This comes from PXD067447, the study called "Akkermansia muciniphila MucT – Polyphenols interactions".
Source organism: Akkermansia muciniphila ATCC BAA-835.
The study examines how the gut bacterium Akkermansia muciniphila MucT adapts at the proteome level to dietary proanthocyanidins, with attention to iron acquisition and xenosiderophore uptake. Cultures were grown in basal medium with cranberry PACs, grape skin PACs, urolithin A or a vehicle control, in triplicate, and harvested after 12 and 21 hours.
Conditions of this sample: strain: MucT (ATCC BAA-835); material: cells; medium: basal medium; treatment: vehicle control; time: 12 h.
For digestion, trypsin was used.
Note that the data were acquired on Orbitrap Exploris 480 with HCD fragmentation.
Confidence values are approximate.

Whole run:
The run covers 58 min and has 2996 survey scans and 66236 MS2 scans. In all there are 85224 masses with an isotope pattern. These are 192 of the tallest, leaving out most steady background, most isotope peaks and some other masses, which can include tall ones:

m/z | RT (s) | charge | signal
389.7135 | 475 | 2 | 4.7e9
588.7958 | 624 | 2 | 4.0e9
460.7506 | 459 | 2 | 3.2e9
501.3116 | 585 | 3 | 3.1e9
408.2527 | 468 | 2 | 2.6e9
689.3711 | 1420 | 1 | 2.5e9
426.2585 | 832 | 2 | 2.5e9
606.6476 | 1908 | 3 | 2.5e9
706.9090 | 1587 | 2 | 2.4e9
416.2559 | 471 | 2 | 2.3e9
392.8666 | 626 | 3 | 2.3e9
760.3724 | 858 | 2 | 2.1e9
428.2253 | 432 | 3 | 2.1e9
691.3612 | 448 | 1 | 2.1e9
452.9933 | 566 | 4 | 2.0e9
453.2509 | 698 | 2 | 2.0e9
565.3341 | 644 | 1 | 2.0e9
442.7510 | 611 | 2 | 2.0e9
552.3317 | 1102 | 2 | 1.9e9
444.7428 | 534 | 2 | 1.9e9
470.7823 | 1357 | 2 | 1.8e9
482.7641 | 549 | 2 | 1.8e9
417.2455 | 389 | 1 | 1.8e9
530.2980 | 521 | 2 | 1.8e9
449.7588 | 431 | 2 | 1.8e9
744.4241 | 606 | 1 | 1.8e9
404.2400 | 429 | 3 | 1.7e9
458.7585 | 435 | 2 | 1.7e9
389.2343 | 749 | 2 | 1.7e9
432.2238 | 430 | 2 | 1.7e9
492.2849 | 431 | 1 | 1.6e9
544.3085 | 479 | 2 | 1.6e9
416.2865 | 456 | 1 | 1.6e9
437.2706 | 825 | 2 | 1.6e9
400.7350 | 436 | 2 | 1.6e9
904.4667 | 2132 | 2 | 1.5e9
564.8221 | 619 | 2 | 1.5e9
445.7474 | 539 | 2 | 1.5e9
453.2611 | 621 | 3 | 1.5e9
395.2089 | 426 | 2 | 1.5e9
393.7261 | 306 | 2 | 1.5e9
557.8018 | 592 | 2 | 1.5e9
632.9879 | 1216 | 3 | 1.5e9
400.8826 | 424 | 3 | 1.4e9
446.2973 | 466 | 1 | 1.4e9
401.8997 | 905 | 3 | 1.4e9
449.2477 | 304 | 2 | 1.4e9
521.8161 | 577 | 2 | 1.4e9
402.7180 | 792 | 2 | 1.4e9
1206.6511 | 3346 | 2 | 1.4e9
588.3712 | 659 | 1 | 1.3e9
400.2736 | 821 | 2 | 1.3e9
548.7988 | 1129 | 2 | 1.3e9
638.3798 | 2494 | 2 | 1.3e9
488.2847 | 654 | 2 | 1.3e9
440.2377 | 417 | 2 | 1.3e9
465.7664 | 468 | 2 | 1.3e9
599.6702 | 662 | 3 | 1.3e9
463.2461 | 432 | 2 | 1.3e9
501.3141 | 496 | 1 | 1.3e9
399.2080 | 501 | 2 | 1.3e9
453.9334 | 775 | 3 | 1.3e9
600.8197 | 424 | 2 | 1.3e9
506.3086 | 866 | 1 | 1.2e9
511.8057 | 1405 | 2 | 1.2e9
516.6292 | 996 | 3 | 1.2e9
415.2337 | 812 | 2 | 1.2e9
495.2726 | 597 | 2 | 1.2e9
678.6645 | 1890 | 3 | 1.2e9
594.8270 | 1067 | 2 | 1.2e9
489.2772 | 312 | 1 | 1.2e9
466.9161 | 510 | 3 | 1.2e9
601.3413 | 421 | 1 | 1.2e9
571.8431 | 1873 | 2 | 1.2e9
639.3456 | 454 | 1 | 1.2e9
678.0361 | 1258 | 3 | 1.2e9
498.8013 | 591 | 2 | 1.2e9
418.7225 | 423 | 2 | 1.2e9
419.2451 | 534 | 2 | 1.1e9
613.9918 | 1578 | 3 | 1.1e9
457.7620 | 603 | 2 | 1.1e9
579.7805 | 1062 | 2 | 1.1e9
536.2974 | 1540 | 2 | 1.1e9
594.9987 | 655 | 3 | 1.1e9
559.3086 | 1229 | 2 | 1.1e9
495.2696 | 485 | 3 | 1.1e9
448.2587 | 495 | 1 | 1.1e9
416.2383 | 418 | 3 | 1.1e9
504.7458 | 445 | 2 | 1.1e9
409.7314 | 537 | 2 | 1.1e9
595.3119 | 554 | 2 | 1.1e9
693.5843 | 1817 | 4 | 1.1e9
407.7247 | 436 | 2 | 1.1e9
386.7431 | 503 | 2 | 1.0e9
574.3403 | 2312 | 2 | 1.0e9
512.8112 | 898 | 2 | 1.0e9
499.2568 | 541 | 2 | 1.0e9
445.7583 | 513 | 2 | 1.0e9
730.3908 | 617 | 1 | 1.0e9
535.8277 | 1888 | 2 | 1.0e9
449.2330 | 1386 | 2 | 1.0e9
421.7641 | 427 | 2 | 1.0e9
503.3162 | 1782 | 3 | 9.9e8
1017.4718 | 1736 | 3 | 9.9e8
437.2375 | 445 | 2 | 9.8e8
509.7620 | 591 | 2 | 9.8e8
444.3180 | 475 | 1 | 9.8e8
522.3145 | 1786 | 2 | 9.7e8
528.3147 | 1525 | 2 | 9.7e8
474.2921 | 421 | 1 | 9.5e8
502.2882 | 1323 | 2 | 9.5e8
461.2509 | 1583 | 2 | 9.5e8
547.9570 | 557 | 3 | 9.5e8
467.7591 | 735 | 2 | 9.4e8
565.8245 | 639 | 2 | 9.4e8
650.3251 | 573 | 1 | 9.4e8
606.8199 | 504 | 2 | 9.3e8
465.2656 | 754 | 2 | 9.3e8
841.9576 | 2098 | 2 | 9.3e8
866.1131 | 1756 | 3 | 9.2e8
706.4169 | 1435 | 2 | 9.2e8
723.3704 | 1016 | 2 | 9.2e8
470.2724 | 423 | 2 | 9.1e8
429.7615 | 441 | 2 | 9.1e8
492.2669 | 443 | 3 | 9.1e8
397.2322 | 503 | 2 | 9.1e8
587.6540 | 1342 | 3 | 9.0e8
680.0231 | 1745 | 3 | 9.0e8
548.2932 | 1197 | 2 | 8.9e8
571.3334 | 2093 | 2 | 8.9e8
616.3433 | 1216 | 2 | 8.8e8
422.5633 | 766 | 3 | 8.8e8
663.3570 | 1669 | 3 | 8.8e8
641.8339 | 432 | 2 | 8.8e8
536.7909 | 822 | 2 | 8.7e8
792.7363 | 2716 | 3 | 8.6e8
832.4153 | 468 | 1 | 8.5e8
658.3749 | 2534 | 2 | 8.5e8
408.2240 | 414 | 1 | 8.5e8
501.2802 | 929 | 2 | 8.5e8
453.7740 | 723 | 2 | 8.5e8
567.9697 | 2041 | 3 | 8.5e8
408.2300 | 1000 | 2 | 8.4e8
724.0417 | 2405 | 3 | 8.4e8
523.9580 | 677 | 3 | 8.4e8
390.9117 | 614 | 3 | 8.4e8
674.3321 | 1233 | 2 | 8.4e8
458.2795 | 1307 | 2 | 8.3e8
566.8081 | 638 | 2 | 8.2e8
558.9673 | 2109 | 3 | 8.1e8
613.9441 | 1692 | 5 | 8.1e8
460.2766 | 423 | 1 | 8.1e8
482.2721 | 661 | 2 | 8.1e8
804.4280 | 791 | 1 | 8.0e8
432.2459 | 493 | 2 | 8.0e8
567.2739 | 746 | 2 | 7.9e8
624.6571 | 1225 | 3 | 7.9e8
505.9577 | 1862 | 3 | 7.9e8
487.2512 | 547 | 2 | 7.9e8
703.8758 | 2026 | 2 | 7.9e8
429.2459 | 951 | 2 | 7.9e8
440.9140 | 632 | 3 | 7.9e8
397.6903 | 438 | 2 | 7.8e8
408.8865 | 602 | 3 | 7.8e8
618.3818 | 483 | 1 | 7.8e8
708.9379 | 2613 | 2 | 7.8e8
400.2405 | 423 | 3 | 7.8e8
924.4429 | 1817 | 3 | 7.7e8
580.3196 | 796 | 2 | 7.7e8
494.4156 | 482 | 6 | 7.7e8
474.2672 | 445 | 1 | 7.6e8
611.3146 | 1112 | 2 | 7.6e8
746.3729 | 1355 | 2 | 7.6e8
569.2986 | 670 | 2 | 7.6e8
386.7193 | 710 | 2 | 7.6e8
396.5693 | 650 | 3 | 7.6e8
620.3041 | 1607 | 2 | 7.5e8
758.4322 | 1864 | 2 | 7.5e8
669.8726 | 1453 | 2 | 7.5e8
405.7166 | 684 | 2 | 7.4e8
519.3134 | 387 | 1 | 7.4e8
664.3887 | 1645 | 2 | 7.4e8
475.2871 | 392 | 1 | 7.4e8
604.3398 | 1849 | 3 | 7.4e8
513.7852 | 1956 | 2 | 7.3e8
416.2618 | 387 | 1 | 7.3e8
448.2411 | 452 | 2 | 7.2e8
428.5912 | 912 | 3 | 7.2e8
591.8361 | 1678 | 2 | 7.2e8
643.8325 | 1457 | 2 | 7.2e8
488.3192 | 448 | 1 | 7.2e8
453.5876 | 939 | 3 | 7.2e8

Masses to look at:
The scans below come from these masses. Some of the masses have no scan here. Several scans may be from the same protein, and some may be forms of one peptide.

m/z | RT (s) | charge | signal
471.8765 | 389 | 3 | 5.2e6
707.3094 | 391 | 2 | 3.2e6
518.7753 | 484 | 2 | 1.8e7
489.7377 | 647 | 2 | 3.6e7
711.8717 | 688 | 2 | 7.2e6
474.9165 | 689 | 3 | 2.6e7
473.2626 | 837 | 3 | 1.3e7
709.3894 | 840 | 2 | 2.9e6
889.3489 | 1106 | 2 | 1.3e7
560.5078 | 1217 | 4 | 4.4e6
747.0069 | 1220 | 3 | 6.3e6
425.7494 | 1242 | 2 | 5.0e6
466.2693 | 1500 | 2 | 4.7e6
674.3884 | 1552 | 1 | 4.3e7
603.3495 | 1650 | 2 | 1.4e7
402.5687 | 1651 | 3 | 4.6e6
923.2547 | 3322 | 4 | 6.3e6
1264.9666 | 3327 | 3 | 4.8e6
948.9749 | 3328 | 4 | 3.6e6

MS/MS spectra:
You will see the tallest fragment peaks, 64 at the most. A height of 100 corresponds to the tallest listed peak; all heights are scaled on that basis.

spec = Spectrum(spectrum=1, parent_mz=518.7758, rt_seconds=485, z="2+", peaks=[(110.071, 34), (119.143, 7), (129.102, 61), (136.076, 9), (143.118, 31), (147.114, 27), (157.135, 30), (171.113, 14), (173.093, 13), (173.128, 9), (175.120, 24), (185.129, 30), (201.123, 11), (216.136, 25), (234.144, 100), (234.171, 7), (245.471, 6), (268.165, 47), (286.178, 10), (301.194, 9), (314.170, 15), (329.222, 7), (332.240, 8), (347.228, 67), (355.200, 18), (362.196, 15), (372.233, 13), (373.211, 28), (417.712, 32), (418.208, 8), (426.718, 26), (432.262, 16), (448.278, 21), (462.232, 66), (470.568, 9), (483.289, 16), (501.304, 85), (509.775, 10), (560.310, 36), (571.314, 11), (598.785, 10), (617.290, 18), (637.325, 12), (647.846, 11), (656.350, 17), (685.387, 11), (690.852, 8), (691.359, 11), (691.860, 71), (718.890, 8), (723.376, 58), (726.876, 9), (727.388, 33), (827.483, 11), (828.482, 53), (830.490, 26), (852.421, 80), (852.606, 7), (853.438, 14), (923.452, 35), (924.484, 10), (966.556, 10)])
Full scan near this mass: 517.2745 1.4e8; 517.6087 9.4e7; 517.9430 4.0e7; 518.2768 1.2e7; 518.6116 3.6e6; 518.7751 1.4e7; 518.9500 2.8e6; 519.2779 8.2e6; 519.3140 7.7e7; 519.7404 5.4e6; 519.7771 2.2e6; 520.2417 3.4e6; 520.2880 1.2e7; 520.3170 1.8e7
Peak labels: 852.42 y6 | 462.23 y7 2+ | 723.38 y5 | 560.31 y4 | 923.45 y7 | 417.71 y6-H2O 2+ | 157.14 a2 | 185.13 b2 | 426.72 y6 2+ | 175.12 y1 | 432.26 y3 | 362.20 y5 2+ | 314.17 b3 | 286.18 a3 | 509.78 precursor-H2O 2+ | 136.08 Y immonium | 418.21 y6-NH3 2+
Candidates:
1. LAEYQKER, 99%

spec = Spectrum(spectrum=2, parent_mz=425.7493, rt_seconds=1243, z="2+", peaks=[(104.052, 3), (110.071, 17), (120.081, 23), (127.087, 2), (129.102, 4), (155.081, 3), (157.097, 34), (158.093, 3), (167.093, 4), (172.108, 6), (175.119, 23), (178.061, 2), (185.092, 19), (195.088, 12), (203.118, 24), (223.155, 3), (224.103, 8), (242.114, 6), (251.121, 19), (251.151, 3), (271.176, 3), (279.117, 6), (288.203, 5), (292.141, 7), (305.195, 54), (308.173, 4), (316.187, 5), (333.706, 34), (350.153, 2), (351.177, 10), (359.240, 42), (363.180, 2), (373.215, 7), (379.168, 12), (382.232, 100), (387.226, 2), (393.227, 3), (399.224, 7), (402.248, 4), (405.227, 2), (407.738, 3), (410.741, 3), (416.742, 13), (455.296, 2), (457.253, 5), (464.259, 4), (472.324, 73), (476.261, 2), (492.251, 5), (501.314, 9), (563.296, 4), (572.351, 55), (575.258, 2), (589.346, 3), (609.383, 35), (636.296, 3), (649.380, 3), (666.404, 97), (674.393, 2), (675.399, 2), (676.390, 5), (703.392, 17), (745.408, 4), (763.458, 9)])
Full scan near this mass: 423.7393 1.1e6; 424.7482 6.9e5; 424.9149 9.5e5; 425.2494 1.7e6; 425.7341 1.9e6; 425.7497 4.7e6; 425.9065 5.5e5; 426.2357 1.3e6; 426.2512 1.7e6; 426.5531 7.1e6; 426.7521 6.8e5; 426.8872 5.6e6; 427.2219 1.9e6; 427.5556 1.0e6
Peak labels: 382.23 y7 2+ | 666.40 y6 | 472.32 y4 | 305.20 y5 2+ | 359.24 y3 | 609.38 y5 | 157.10 a2 | 333.71 y6 2+ | 175.12 y1 | 185.09 b2 | 110.07 H immonium | 416.74 precursor-H2O 2+ | 379.17 b4 | 195.09 internal-GH | 351.18 a4 | 763.46 y7 | 224.10 b3-H2O | 292.14 internal-PGH | 242.11 b3 | 492.25 b5 | 288.20 y2 | 308.17 internal-GHI | 464.26 a5 | 167.09 internal-GH-CO | 563.30 b6 | 251.15 internal-HI | 158.09 y1-NH3 | 589.35 internal-PGHIAI | 223.16 internal-HI-CO | 271.18 y2-NH3 | 649.38 y6-NH3 | 155.08 internal-PG | 405.23 internal-PGHI | 476.26 internal-PGHIA | 455.30 y4-NH3 | 127.09 internal-PG-CO
Candidates:
1. SPGHIAIR, 99%

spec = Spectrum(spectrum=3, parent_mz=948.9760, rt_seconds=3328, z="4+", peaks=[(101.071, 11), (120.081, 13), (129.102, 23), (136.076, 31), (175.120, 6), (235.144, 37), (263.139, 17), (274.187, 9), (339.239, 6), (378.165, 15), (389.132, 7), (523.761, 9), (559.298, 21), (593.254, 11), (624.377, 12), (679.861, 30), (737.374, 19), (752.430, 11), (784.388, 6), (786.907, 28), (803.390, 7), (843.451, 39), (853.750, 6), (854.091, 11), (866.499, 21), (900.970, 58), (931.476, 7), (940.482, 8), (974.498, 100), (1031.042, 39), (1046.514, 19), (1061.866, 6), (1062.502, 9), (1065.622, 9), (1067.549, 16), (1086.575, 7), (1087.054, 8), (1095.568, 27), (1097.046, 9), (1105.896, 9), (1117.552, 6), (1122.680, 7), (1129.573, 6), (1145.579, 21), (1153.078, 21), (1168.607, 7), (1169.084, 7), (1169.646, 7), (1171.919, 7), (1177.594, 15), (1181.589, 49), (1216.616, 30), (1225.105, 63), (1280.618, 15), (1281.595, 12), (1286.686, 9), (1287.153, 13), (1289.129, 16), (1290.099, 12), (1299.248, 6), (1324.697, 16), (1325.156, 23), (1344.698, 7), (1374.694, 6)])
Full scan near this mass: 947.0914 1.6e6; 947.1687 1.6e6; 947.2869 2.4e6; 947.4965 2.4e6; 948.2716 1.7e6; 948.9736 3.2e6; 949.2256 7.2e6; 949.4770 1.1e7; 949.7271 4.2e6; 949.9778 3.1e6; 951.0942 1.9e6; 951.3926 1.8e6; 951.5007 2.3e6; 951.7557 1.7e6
Peak labels: 974.50 y17 2+ | 1225.11 y22 2+ | 900.97 y16 2+ | 1181.59 y21 2+ | 1031.04 y18 2+ | 843.45 y15 2+ | 235.14 a2 | 136.08 Y immonium | 679.86 y12 2+ | 1216.62 b11 | 786.91 y14 2+ | 1095.57 y19 2+ | 1145.58 b10 | 1153.08 y20 2+ | 737.37 y13 2+ | 1046.51 b9 | 263.14 b2 | 1067.55 y29 3+ | 1289.13 y23 2+ | 1177.59 y32 3+ | 378.17 b3 | 1280.62 y23-NH3 2+ | 120.08 F immonium | 593.25 b5 | 101.07 Q immonium | 523.76 b9 2+ | 1087.05 y19-NH3 2+ | 1086.58 y19-H2O 2+ | 931.48 b8 | 803.39 b7 | 1344.70 b12 | 389.13 internal-SGDE | 175.12 y1 | 339.24 internal-PLK
Candidates:
1. VYDTNPLKDVAQSGDELFDIVDELNQVTGQGTRR, 99%

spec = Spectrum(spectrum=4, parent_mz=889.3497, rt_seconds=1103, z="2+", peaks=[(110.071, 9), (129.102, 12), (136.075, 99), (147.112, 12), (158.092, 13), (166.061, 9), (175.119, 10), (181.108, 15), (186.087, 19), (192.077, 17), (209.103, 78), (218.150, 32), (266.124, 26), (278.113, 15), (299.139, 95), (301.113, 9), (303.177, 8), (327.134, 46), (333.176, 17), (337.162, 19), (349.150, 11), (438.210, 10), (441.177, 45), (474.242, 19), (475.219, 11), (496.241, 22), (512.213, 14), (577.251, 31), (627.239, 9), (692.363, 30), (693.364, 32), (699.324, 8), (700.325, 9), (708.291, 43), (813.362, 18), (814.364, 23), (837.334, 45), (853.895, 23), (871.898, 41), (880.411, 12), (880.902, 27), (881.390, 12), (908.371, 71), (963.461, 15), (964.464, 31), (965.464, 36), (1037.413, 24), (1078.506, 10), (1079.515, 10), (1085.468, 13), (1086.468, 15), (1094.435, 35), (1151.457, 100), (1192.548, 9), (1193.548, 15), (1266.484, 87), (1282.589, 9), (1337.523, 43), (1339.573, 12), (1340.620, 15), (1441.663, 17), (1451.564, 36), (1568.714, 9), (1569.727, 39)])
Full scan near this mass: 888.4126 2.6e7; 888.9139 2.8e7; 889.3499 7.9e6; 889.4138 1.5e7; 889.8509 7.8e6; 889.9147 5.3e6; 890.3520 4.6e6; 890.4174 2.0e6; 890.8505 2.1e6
Peak labels: 1151.46 y12 | 136.08 Y immonium | 299.14 a2 | 1266.48 y13 | 908.37 y9 | 327.13 b2 | 441.18 b3 | 837.33 y8 | 708.29 y7 | 1337.52 y14 | 1451.56 y15 | 1094.44 y11 | 577.25 y6 | 1037.41 y10 | 186.09 internal-NA | 474.24 y5 | 278.11 internal-YN | 512.21 b4 | 158.09 y1-NH3 | 349.15 internal-YNA | 175.12 y1 | 301.11 internal-NAD | 627.24 b5 | 303.18 y3
Candidates:
1. YYNADGGEAEMCGNGAR, 99%

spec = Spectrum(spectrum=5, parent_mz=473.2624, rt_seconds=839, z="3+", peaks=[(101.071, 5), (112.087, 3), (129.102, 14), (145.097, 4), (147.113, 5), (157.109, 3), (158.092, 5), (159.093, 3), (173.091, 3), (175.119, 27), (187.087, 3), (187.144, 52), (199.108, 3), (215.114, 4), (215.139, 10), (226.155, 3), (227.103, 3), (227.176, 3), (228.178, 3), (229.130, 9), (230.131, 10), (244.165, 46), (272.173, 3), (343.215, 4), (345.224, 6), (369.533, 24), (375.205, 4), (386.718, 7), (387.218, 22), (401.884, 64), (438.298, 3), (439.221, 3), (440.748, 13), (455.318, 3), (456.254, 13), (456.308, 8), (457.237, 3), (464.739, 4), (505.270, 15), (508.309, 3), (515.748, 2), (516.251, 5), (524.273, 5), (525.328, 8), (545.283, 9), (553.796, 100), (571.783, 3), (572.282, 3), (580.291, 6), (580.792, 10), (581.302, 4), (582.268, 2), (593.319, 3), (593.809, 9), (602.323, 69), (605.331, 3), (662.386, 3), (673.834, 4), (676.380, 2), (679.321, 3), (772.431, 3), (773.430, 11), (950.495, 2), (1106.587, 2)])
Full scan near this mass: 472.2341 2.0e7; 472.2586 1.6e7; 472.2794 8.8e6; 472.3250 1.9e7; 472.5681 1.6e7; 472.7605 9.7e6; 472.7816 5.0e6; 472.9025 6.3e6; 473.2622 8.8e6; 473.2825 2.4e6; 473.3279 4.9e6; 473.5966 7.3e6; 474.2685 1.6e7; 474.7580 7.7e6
Peak labels: 553.80 y9 2+ | 602.32 y10 2+ | 401.88 y10 3+ | 187.14 a2 | 175.12 y1 | 369.53 y9 3+ | 505.27 y8 2+ | 440.75 y7 2+ | 215.14 b2 | 545.28 y9-NH3 2+ | 593.81 y10-NH3 2+ | 525.33 y4 | 158.09 y1-NH3 | 112.09 R-NH3 immonium | 272.17 y2 | 662.39 y5 | 199.11 internal-PE-CO | 227.10 internal-PE | 157.11 y1-H2O | 679.32 internal-PPEAFH | 593.32 y10-H2O 2+ | 582.27 internal-PEAFH | 1106.59 y9
Candidates:
1. TIPPEAFHPRPR, 99%

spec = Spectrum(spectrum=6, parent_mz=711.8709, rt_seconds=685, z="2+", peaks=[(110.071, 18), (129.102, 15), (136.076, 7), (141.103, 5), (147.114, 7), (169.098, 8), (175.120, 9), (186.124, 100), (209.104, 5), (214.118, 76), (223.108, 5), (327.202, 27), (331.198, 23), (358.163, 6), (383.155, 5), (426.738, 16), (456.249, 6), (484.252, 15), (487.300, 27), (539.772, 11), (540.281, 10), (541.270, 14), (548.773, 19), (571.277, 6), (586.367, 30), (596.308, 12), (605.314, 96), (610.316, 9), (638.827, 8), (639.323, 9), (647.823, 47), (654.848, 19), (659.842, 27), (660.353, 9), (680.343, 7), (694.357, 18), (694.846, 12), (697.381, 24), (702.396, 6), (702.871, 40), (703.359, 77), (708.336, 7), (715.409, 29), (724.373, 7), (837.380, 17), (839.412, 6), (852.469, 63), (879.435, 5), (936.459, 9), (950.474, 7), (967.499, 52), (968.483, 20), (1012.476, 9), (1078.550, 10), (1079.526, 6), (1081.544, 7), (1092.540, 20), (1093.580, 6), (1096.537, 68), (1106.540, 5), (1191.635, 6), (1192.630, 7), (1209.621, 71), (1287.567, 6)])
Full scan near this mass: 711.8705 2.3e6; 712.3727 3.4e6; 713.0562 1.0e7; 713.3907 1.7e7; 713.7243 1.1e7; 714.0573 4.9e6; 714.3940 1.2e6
Peak labels: 186.12 a2 | 605.31 y10 2+ | 703.36 precursor-NH3 2+ | 214.12 b2 | 1209.62 y10 | 1096.54 y9 | 852.47 y7 | 967.50 y8 | 702.87 precursor-H2O 2+ | 586.37 y5 | 715.41 y6 | 487.30 y4 | 327.20 b3 | 331.20 y3 | 1092.54 b9 | 548.77 y9 2+ | 654.85 y11 2+ | 110.07 H immonium | 837.38 b7 | 426.74 y7 2+ | 129.10 y1-H2O | 484.25 y8 2+ | 596.31 y10-H2O 2+ | 539.77 y9-H2O 2+ | 708.34 b6 | 950.47 y8-NH3 | 147.11 y1 | 456.25 b4 | 571.28 b5 | 358.16 internal-LED
Candidates:
1. NVLEDHEVRPSK, 99%

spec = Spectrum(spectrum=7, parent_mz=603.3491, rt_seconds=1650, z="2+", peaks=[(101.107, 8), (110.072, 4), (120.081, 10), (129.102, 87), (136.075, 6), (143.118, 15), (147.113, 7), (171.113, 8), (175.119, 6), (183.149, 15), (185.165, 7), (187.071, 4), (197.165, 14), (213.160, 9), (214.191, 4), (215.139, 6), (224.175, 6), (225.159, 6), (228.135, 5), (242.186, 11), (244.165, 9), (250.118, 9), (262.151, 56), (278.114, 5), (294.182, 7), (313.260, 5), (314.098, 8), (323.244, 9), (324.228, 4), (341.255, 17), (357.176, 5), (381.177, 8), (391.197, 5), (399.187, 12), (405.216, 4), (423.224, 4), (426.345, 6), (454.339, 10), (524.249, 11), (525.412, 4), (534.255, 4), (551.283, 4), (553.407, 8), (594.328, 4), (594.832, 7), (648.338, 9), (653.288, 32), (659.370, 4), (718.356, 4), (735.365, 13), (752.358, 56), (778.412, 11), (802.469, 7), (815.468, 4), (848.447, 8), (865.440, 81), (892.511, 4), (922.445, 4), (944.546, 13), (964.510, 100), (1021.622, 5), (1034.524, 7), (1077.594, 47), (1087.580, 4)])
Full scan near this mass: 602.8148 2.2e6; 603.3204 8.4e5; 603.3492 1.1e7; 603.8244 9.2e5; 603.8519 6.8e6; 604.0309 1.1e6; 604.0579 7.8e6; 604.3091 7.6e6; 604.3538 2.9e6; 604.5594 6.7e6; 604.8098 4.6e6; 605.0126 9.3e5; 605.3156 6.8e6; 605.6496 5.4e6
Peak labels: 964.51 y8 | 865.44 y7 | 752.36 y6 | 262.15 y2 | 1077.59 y9 | 653.29 y5 | 341.26 b3 | 944.55 b8 | 524.25 y4 | 242.19 b2 | 454.34 b4 | 120.08 F immonium | 323.24 b3-H2O | 213.16 internal-LV | 101.11 a1 | 553.41 b5 | 594.83 precursor-NH3 2+ | 185.17 internal-LV-CO | 224.18 b2-H2O | 426.35 a4 | 175.12 y1 | 225.16 b2-NH3 | 313.26 a3 | 324.23 b3-NH3 | 214.19 a2 | 525.41 a5
Candidates:
1. KLVLVEFDSR, 99%

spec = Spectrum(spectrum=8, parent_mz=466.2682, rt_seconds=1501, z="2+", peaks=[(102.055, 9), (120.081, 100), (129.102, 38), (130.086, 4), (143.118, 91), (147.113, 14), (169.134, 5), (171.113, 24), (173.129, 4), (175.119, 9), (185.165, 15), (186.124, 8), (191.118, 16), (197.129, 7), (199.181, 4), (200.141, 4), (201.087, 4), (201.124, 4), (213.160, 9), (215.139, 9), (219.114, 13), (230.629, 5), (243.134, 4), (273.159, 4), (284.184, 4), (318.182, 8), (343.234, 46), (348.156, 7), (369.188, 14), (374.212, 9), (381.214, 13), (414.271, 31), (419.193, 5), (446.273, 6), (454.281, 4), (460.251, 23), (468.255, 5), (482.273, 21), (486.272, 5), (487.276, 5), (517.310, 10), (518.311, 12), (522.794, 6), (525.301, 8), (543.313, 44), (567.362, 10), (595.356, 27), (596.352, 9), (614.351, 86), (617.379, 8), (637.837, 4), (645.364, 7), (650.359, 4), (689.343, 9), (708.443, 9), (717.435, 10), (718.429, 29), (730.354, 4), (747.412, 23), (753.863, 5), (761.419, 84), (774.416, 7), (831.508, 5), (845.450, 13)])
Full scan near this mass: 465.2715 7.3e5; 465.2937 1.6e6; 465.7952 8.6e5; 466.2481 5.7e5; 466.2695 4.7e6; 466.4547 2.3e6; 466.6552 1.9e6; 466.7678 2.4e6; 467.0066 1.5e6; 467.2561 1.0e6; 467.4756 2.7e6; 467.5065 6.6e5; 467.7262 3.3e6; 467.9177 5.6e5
Peak labels: 120.08 F immonium | 143.12 a2 | 614.35 y6 | 761.42 y7 | 343.23 y3 | 543.31 y5 | 129.10 y1-H2O | 414.27 y4 | 171.11 b2 | 191.12 internal-FA-CO | 147.11 y1 | 219.11 internal-FA | 381.21 y7 2+ | 102.06 E immonium | 525.30 y5-H2O | 318.18 b3 | 348.16 internal-FAE | 197.13 internal-PV | 419.19 internal-FAEA | 169.13 internal-PV-CO | 130.09 y1-NH3 | 201.09 internal-AE
Candidates:
1. GLFAEAPVK, 99%
Likely interfering peptide: PRDIIILECTEAKAEGKPTSR [z=5] - 175.12 y1 | 369.19 b3 | 460.25 y4 | 482.27 b4 | 595.36 b5 | 645.36 y6 | 708.44 b6 | 774.42 y7 | 845.45 y8

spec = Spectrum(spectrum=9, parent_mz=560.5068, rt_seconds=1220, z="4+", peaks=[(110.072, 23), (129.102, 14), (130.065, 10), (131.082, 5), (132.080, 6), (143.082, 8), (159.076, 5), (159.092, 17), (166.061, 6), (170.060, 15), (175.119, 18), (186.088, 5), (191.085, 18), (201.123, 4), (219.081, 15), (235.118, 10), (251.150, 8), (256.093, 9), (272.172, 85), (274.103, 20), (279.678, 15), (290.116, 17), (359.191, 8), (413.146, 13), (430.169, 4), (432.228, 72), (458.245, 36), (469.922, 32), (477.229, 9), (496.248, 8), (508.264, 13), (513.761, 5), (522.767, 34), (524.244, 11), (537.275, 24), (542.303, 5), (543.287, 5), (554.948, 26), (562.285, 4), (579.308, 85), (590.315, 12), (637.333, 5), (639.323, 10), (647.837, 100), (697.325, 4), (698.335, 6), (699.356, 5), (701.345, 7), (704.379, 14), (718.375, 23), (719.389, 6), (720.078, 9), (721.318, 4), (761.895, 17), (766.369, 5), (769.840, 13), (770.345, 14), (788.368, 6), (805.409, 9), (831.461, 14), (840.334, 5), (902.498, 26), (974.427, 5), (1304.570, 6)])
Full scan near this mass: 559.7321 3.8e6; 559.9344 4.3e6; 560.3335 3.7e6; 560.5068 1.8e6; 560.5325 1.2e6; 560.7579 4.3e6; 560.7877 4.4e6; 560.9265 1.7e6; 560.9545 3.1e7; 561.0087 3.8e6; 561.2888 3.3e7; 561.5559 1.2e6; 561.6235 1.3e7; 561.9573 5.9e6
Peak labels: 272.17 y2 | 110.07 H immonium | 175.12 y1 | 159.09 W immonium | 788.37 y7 | 974.43 y9 | 430.17 b4
Candidates:
1. WAGDPHVEVHHADGASWDPR, 90%
Likely interfering peptide: SMAIQLSGGEK [z=2] - 219.08 b2 | 290.12 b3 | 477.23 y5 | 590.32 y6 | 718.38 y7 | 831.46 y8 | 902.50 y9

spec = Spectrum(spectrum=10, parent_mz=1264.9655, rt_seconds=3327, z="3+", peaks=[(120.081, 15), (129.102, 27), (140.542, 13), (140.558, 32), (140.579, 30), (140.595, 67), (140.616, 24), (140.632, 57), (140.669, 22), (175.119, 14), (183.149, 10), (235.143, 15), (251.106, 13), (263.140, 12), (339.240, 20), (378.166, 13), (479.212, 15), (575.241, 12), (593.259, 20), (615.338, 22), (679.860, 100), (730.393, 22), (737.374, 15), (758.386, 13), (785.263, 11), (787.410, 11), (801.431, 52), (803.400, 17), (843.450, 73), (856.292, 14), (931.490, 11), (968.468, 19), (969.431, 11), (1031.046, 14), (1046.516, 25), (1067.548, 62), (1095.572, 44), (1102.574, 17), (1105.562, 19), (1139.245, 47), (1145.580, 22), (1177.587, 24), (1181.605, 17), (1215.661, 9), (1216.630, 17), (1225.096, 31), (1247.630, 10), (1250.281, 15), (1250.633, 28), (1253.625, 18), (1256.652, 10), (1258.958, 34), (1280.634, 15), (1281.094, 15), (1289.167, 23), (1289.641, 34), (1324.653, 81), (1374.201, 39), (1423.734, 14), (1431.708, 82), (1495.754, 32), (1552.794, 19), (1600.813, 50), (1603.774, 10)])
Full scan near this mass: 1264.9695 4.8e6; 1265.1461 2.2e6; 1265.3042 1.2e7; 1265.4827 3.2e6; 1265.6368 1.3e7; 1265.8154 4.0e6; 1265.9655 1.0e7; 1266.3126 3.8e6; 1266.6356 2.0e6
The same neutral mass as scan 3, in a different charge state and at about the same time. Recurring here: scan 3's y12 2+, y13 2+, y15 2+, y18 2+, y19 2+, y21 2+, y22 2+ and y32 3+.
Peak labels: 679.86 y12 2+ | 1431.71 b13 | 1324.65 y24 2+ | 843.45 y15 2+ | 1600.81 y29 2+ | 1139.25 y31 3+ | 1095.57 y19 2+ | 1374.20 y25 2+ | 1258.96 precursor-H2O 3+ | 1495.75 y27 2+ | 1225.10 y22 2+ | 1046.52 b9 | 1177.59 y32 3+ | 1145.58 b10 | 615.34 y11 2+ | 593.26 b5 | 339.24 internal-PLK | 803.40 b7 | 1216.63 b11 | 1181.61 y21 2+ | 235.14 a2 | 120.08 F immonium | 737.37 y13 2+ | 1280.63 y23-NH3 2+ | 479.21 b4 | 1031.05 y18 2+ | 175.12 y1 | 378.17 b3 | 758.39 y7-NH3 | 263.14 b2 | 575.24 b5-H2O | 931.49 b8 | 1603.77 b15
Candidates:
1. VYDTNPLKDVAQSGDELFDIVDELNQVTGQGTRR, 99%

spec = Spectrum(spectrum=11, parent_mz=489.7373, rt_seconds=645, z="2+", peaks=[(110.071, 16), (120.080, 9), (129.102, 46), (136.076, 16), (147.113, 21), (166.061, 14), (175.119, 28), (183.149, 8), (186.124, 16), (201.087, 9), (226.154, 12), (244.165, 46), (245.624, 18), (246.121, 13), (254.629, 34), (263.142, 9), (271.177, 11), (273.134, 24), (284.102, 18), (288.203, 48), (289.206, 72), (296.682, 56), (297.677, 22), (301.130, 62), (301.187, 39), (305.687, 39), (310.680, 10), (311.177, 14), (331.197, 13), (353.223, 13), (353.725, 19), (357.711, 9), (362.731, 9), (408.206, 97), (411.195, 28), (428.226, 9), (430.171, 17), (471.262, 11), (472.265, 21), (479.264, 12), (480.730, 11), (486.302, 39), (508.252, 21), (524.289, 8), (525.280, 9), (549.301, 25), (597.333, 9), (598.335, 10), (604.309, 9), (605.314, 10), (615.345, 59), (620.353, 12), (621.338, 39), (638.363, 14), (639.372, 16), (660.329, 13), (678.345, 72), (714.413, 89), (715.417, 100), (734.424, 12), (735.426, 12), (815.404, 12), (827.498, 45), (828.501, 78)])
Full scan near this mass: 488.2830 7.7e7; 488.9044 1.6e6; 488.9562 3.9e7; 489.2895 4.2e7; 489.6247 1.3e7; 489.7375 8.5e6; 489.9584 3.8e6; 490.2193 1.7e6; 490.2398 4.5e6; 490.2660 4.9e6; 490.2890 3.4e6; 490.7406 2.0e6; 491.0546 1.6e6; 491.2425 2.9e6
Peak labels: 408.21 y7 2+ | 678.35 y6 | 301.13 b2 | 244.17 y2 | 129.10 y1-H2O | 549.30 y5 | 273.13 a2 | 147.11 y1 | 430.17 b3 | 110.07 H immonium | 136.08 Y immonium | 331.20 y3 | 660.33 y6-H2O | 815.40 y7 | 226.15 y2-H2O | 480.73 precursor-H2O 2+ | 120.08 F immonium
Candidates:
1. YHEAFSPK, 99%
Likely interfering peptide: QGKNPLIVEGKGPK [z=3] - 301.19 y3 | 428.23 b4 | 486.30 y5 | 525.28 b5 | 615.35 y6 | 638.36 b6 | 714.41 y7 | 827.50 y8

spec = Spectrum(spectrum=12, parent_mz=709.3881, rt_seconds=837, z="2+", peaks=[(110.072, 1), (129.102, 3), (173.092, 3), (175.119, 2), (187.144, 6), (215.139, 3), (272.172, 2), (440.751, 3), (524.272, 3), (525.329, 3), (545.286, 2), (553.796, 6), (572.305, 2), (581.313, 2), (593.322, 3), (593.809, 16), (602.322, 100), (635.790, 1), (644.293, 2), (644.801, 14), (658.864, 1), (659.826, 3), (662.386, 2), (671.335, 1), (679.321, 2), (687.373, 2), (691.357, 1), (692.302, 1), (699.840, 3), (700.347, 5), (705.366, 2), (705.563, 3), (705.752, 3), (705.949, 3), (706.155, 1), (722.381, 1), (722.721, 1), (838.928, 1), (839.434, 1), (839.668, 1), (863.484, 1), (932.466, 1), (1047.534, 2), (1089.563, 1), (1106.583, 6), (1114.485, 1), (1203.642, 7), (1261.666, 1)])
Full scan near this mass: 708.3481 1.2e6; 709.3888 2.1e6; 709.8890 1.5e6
Same neutral mass as scan 5, in a different charge state and at about the same time. Recurring here: that scan's y1, y2, y4, y5, y7 2+, y9, y9 2+ and y10 2+.
Peak labels: 602.32 y10 2+ | 593.81 y10-NH3 2+ | 1203.64 y10 | 187.14 a2 | 1106.58 y9 | 553.80 y9 2+ | 525.33 y4 | 593.32 y10-H2O 2+ | 215.14 b2 | 440.75 y7 2+ | 175.12 y1 | 679.32 internal-PPEAFH | 272.17 y2 | 662.39 y5 | 545.29 y9-NH3 2+ | 658.86 y11 2+ | 110.07 H immonium | 1089.56 y9-NH3
Candidates:
1. TIPPEAFHPRPR, 99%

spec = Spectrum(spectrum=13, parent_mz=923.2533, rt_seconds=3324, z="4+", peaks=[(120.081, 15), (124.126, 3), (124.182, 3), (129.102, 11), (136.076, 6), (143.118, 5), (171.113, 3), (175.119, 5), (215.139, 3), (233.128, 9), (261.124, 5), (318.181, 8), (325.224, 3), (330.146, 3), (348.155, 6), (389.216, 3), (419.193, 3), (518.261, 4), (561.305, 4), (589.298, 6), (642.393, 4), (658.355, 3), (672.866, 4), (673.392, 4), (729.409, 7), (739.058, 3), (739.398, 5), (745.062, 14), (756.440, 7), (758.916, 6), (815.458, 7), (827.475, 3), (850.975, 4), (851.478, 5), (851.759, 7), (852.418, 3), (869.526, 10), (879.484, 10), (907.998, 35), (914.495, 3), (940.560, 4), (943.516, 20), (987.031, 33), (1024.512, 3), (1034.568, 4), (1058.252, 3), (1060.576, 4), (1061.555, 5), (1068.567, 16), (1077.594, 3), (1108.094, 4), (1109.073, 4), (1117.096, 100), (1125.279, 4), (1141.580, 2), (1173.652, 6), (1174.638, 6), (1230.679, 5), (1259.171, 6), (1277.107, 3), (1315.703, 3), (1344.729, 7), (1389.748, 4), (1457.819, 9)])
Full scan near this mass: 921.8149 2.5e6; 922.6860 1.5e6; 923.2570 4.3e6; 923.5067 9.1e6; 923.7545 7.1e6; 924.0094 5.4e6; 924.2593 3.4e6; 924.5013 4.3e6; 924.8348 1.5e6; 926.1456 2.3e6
Peak labels: 1117.10 y21 2+ | 908.00 y17 2+ | 987.03 y19 2+ | 943.52 y18 2+ | 1068.57 y20 2+ | 120.08 F immonium | 745.06 y21 3+ | 879.48 y16 2+ | 233.13 internal-PY-CO | 1457.82 b14 | 318.18 b3 | 729.41 b14 2+ | 1344.73 b13 | 815.46 y14 2+ | 589.30 b6 | 758.92 y13 2+ | 348.16 internal-FAE | 136.08 Y immonium | 1259.17 y24 2+ | 261.12 internal-PY | 175.12 y1 | 1230.68 b12 | 851.48 y15 2+ M+1 | 143.12 a2 | 1060.58 b10 | 1108.09 y21-H2O 2+ | 672.87 b13 2+ | 518.26 b5 | 850.98 y15 2+ | 1034.57 y29 3+ | 642.39 internal-PVKFLG | 561.31 y5 | 419.19 internal-FAEA | 389.22 b4 | 171.11 b2 | 1058.25 y30 3+ | 658.36 y6 | 1315.70 y25 2+ | 330.15 internal-FAE-H2O | 325.22 internal-PVK
Candidates:
1. GLFAEAPVKFLGNLPYSAGGAILQNFLSRPSAVER, 99%

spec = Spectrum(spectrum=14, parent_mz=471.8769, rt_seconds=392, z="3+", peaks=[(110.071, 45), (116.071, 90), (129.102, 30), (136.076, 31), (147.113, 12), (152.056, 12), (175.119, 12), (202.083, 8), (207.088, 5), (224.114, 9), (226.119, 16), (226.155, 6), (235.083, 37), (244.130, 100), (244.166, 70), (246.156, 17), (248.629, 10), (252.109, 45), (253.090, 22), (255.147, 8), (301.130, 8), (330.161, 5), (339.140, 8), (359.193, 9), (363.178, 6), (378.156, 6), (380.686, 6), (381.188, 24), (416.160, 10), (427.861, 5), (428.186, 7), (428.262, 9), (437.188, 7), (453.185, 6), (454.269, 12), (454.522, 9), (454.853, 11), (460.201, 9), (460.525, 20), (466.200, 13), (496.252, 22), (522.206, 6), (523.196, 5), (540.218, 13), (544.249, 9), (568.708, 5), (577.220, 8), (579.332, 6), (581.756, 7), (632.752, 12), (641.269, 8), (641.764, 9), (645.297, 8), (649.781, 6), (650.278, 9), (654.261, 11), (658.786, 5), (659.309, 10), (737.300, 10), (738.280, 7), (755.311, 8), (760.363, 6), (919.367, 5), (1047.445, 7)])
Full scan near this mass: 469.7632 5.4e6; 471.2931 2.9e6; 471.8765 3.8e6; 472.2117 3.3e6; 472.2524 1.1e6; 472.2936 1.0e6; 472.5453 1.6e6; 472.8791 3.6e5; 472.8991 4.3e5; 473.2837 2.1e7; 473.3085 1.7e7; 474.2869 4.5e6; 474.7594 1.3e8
Peak labels: 244.13 internal-DK | 116.07 y1 | 244.17 y2 | 110.07 H immonium | 252.11 b2 | 235.08 b2-NH3 | 136.08 Y immonium | 381.19 internal-HDK | 496.25 y4 | 540.22 b5 | 466.20 precursor-NH3 3+ | 654.26 b6 | 659.31 y5 | 737.30 b7-H2O | 248.63 y4 2+ | 416.16 internal-YHD | 359.19 y3 | 224.11 a2 | 544.25 internal-YHDK | 202.08 internal-SN | 577.22 b10-NH3 2+ | 301.13 internal-YH | 755.31 b7 | 339.14 b3 | 641.27 b11-NH3 2+ | 581.76 y10 2+ | 738.28 b7-NH3 | 522.21 b5-H2O | 453.19 b4 | 380.69 y6 2+ | 378.16 b7 2+ | 760.36 y6 | 226.16 y2-H2O | 649.78 b11 2+ | 523.20 b5-NH3 | 330.16 y5 2+
Candidates:
1. NHSNSNTYHDKP, 99%

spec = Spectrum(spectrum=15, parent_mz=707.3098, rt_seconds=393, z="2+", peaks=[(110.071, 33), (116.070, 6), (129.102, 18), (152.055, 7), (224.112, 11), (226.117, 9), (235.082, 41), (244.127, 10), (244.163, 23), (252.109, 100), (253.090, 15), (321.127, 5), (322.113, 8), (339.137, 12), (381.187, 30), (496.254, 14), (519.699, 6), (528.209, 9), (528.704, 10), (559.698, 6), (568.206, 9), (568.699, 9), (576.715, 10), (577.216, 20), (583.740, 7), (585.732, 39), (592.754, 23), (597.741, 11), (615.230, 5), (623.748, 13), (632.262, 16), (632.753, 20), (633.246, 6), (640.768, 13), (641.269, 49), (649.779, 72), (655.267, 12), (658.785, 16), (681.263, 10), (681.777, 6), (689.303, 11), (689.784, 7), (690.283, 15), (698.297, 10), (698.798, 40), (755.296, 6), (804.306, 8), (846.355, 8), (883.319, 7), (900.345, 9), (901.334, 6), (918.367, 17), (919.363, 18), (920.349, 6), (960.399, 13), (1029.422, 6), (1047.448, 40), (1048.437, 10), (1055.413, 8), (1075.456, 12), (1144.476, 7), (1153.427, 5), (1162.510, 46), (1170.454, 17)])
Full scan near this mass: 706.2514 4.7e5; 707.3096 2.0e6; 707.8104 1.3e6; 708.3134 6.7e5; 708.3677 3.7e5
The same neutral mass as scan 14, at another charge and at about the same time. Recurring here: scan 14's b2, b3, b7, b11 2+, y1, y2 and y4.
Peak labels: 252.11 b2 | 649.78 b11 2+ | 641.27 b11-NH3 2+ | 1162.51 y10 | 235.08 b2-NH3 | 698.80 precursor-NH3 2+ | 585.73 b10 2+ | 110.07 H immonium | 381.19 internal-HDK | 244.16 y2 | 577.22 b10-NH3 2+ | 919.36 b8 M+1 | 1170.45 b10 | 918.37 b8 | 496.25 y4 | 640.77 b11-H2O 2+ | 339.14 b3 | 224.11 a2 | 698.30 precursor-H2O 2+ | 244.13 internal-DK | 576.72 b10-H2O 2+ | 528.21 b9 2+ | 900.35 b8-H2O | 1055.41 b9 | 322.11 b3-NH3 | 755.30 b7 | 901.33 b8-NH3 | 116.07 y1 | 519.70 b9-NH3 2+ | 1153.43 b10-NH3 | 321.13 b3-H2O
Candidates:
1. NHSNSNTYHDKP, 99%

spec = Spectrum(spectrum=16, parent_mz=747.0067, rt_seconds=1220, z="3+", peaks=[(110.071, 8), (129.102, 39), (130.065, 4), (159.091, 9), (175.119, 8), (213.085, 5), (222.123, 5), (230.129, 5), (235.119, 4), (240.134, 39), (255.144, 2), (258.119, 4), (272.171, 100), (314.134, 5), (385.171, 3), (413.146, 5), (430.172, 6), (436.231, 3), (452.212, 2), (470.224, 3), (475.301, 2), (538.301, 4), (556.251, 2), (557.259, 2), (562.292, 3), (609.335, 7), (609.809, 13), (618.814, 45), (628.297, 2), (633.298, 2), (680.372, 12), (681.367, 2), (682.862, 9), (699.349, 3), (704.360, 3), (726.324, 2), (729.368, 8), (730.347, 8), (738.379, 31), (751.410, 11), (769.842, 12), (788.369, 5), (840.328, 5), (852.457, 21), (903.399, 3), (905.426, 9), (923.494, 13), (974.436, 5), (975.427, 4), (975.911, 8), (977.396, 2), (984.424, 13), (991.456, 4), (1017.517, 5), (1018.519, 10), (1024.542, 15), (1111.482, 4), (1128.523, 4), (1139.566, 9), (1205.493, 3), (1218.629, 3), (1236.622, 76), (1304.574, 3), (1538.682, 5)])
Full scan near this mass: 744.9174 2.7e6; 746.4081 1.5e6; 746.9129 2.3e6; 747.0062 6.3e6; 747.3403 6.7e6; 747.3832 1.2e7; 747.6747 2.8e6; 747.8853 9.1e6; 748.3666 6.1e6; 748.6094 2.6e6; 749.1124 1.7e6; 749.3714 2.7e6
Same neutral mass as scan 9, in a different charge state and at about the same time. The peaks in common include that scan's b4, y1, y2, y7 and y9.
Peak labels: 272.17 y2 | 984.42 b18 2+ | 159.09 W immonium | 905.43 y16 2+ | 110.07 H immonium | 175.12 y1 | 430.17 b4 | 230.13 a2 | 788.37 y7 | 974.44 y9 | 1128.52 b10 | 975.43 b18-H2O 2+ | 1111.48 y10 | 258.12 b2 | 991.46 b9 | 903.40 y8 | 255.14 y2-NH3 | 556.25 y10 2+ | 726.32 b13 2+ | 633.30 b11 2+
Candidates:
1. WAGDPHVEVHHADGASWDPR, 90%
Likely interfering peptide: EKPDTATAAAYLSR [z=2] - 470.22 b4 | 538.30 y4 | 609.34 y5 | 680.37 y6 | 751.41 y7 | 852.46 y8 | 923.49 y9 | 1024.54 y10 | 1139.57 y11 | 1236.62 y12

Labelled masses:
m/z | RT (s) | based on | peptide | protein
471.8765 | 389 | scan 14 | NHSNSNTYHDKP | rsmA
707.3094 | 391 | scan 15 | NHSNSNTYHDKP | rsmA
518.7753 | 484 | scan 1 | LAEYQKER | rsmA
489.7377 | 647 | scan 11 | YHEAFSPK | dapF
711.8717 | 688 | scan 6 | NVLEDHEVRPSK | rsmA
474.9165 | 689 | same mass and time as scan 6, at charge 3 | NVLEDHEVRPSK | rsmA
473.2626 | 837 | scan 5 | TIPPEAFHPRPR | rsmA
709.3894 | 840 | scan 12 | TIPPEAFHPRPR | rsmA
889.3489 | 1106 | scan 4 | YYNADGGEAEMCGNGAR | dapF
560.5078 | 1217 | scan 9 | WAGDPHVEVHHADGASWDPR | rsmA
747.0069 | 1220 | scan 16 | WAGDPHVEVHHADGASWDPR | rsmA
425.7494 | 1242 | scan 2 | SPGHIAIR | dapF
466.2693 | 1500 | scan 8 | GLFAEAPVK | rsmA
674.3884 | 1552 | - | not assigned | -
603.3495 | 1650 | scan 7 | KLVLVEFDSR | rsmA
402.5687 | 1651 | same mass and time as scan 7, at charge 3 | KLVLVEFDSR | rsmA
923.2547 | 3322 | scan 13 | GLFAEAPVKFLGNLPYSAGGAILQNFLSRPSAVER | rsmA
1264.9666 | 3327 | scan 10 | VYDTNPLKDVAQSGDELFDIVDELNQVTGQGTRR | rsmA
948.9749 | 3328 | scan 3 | VYDTNPLKDVAQSGDELFDIVDELNQVTGQGTRR | rsmA

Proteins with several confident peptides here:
- Scans 1, 3, 5, 6, 7, 8, 9, 10, 12, 13, 14, 15 and 16: 9 peptides of Ribosomal RNA small subunit methyltransferase A (rsmA, B2UR67). These scans cover residues 8-19, 67-139, 179-190, 268-301 and 448-459 of its 459 residues.
- Scans 2, 4 and 11: 3 peptides of Diaminopimelate epimerase (dapF, B2ULA2). These scans cover residues 66-82, 175-182 and 193-200 of its 274 residues.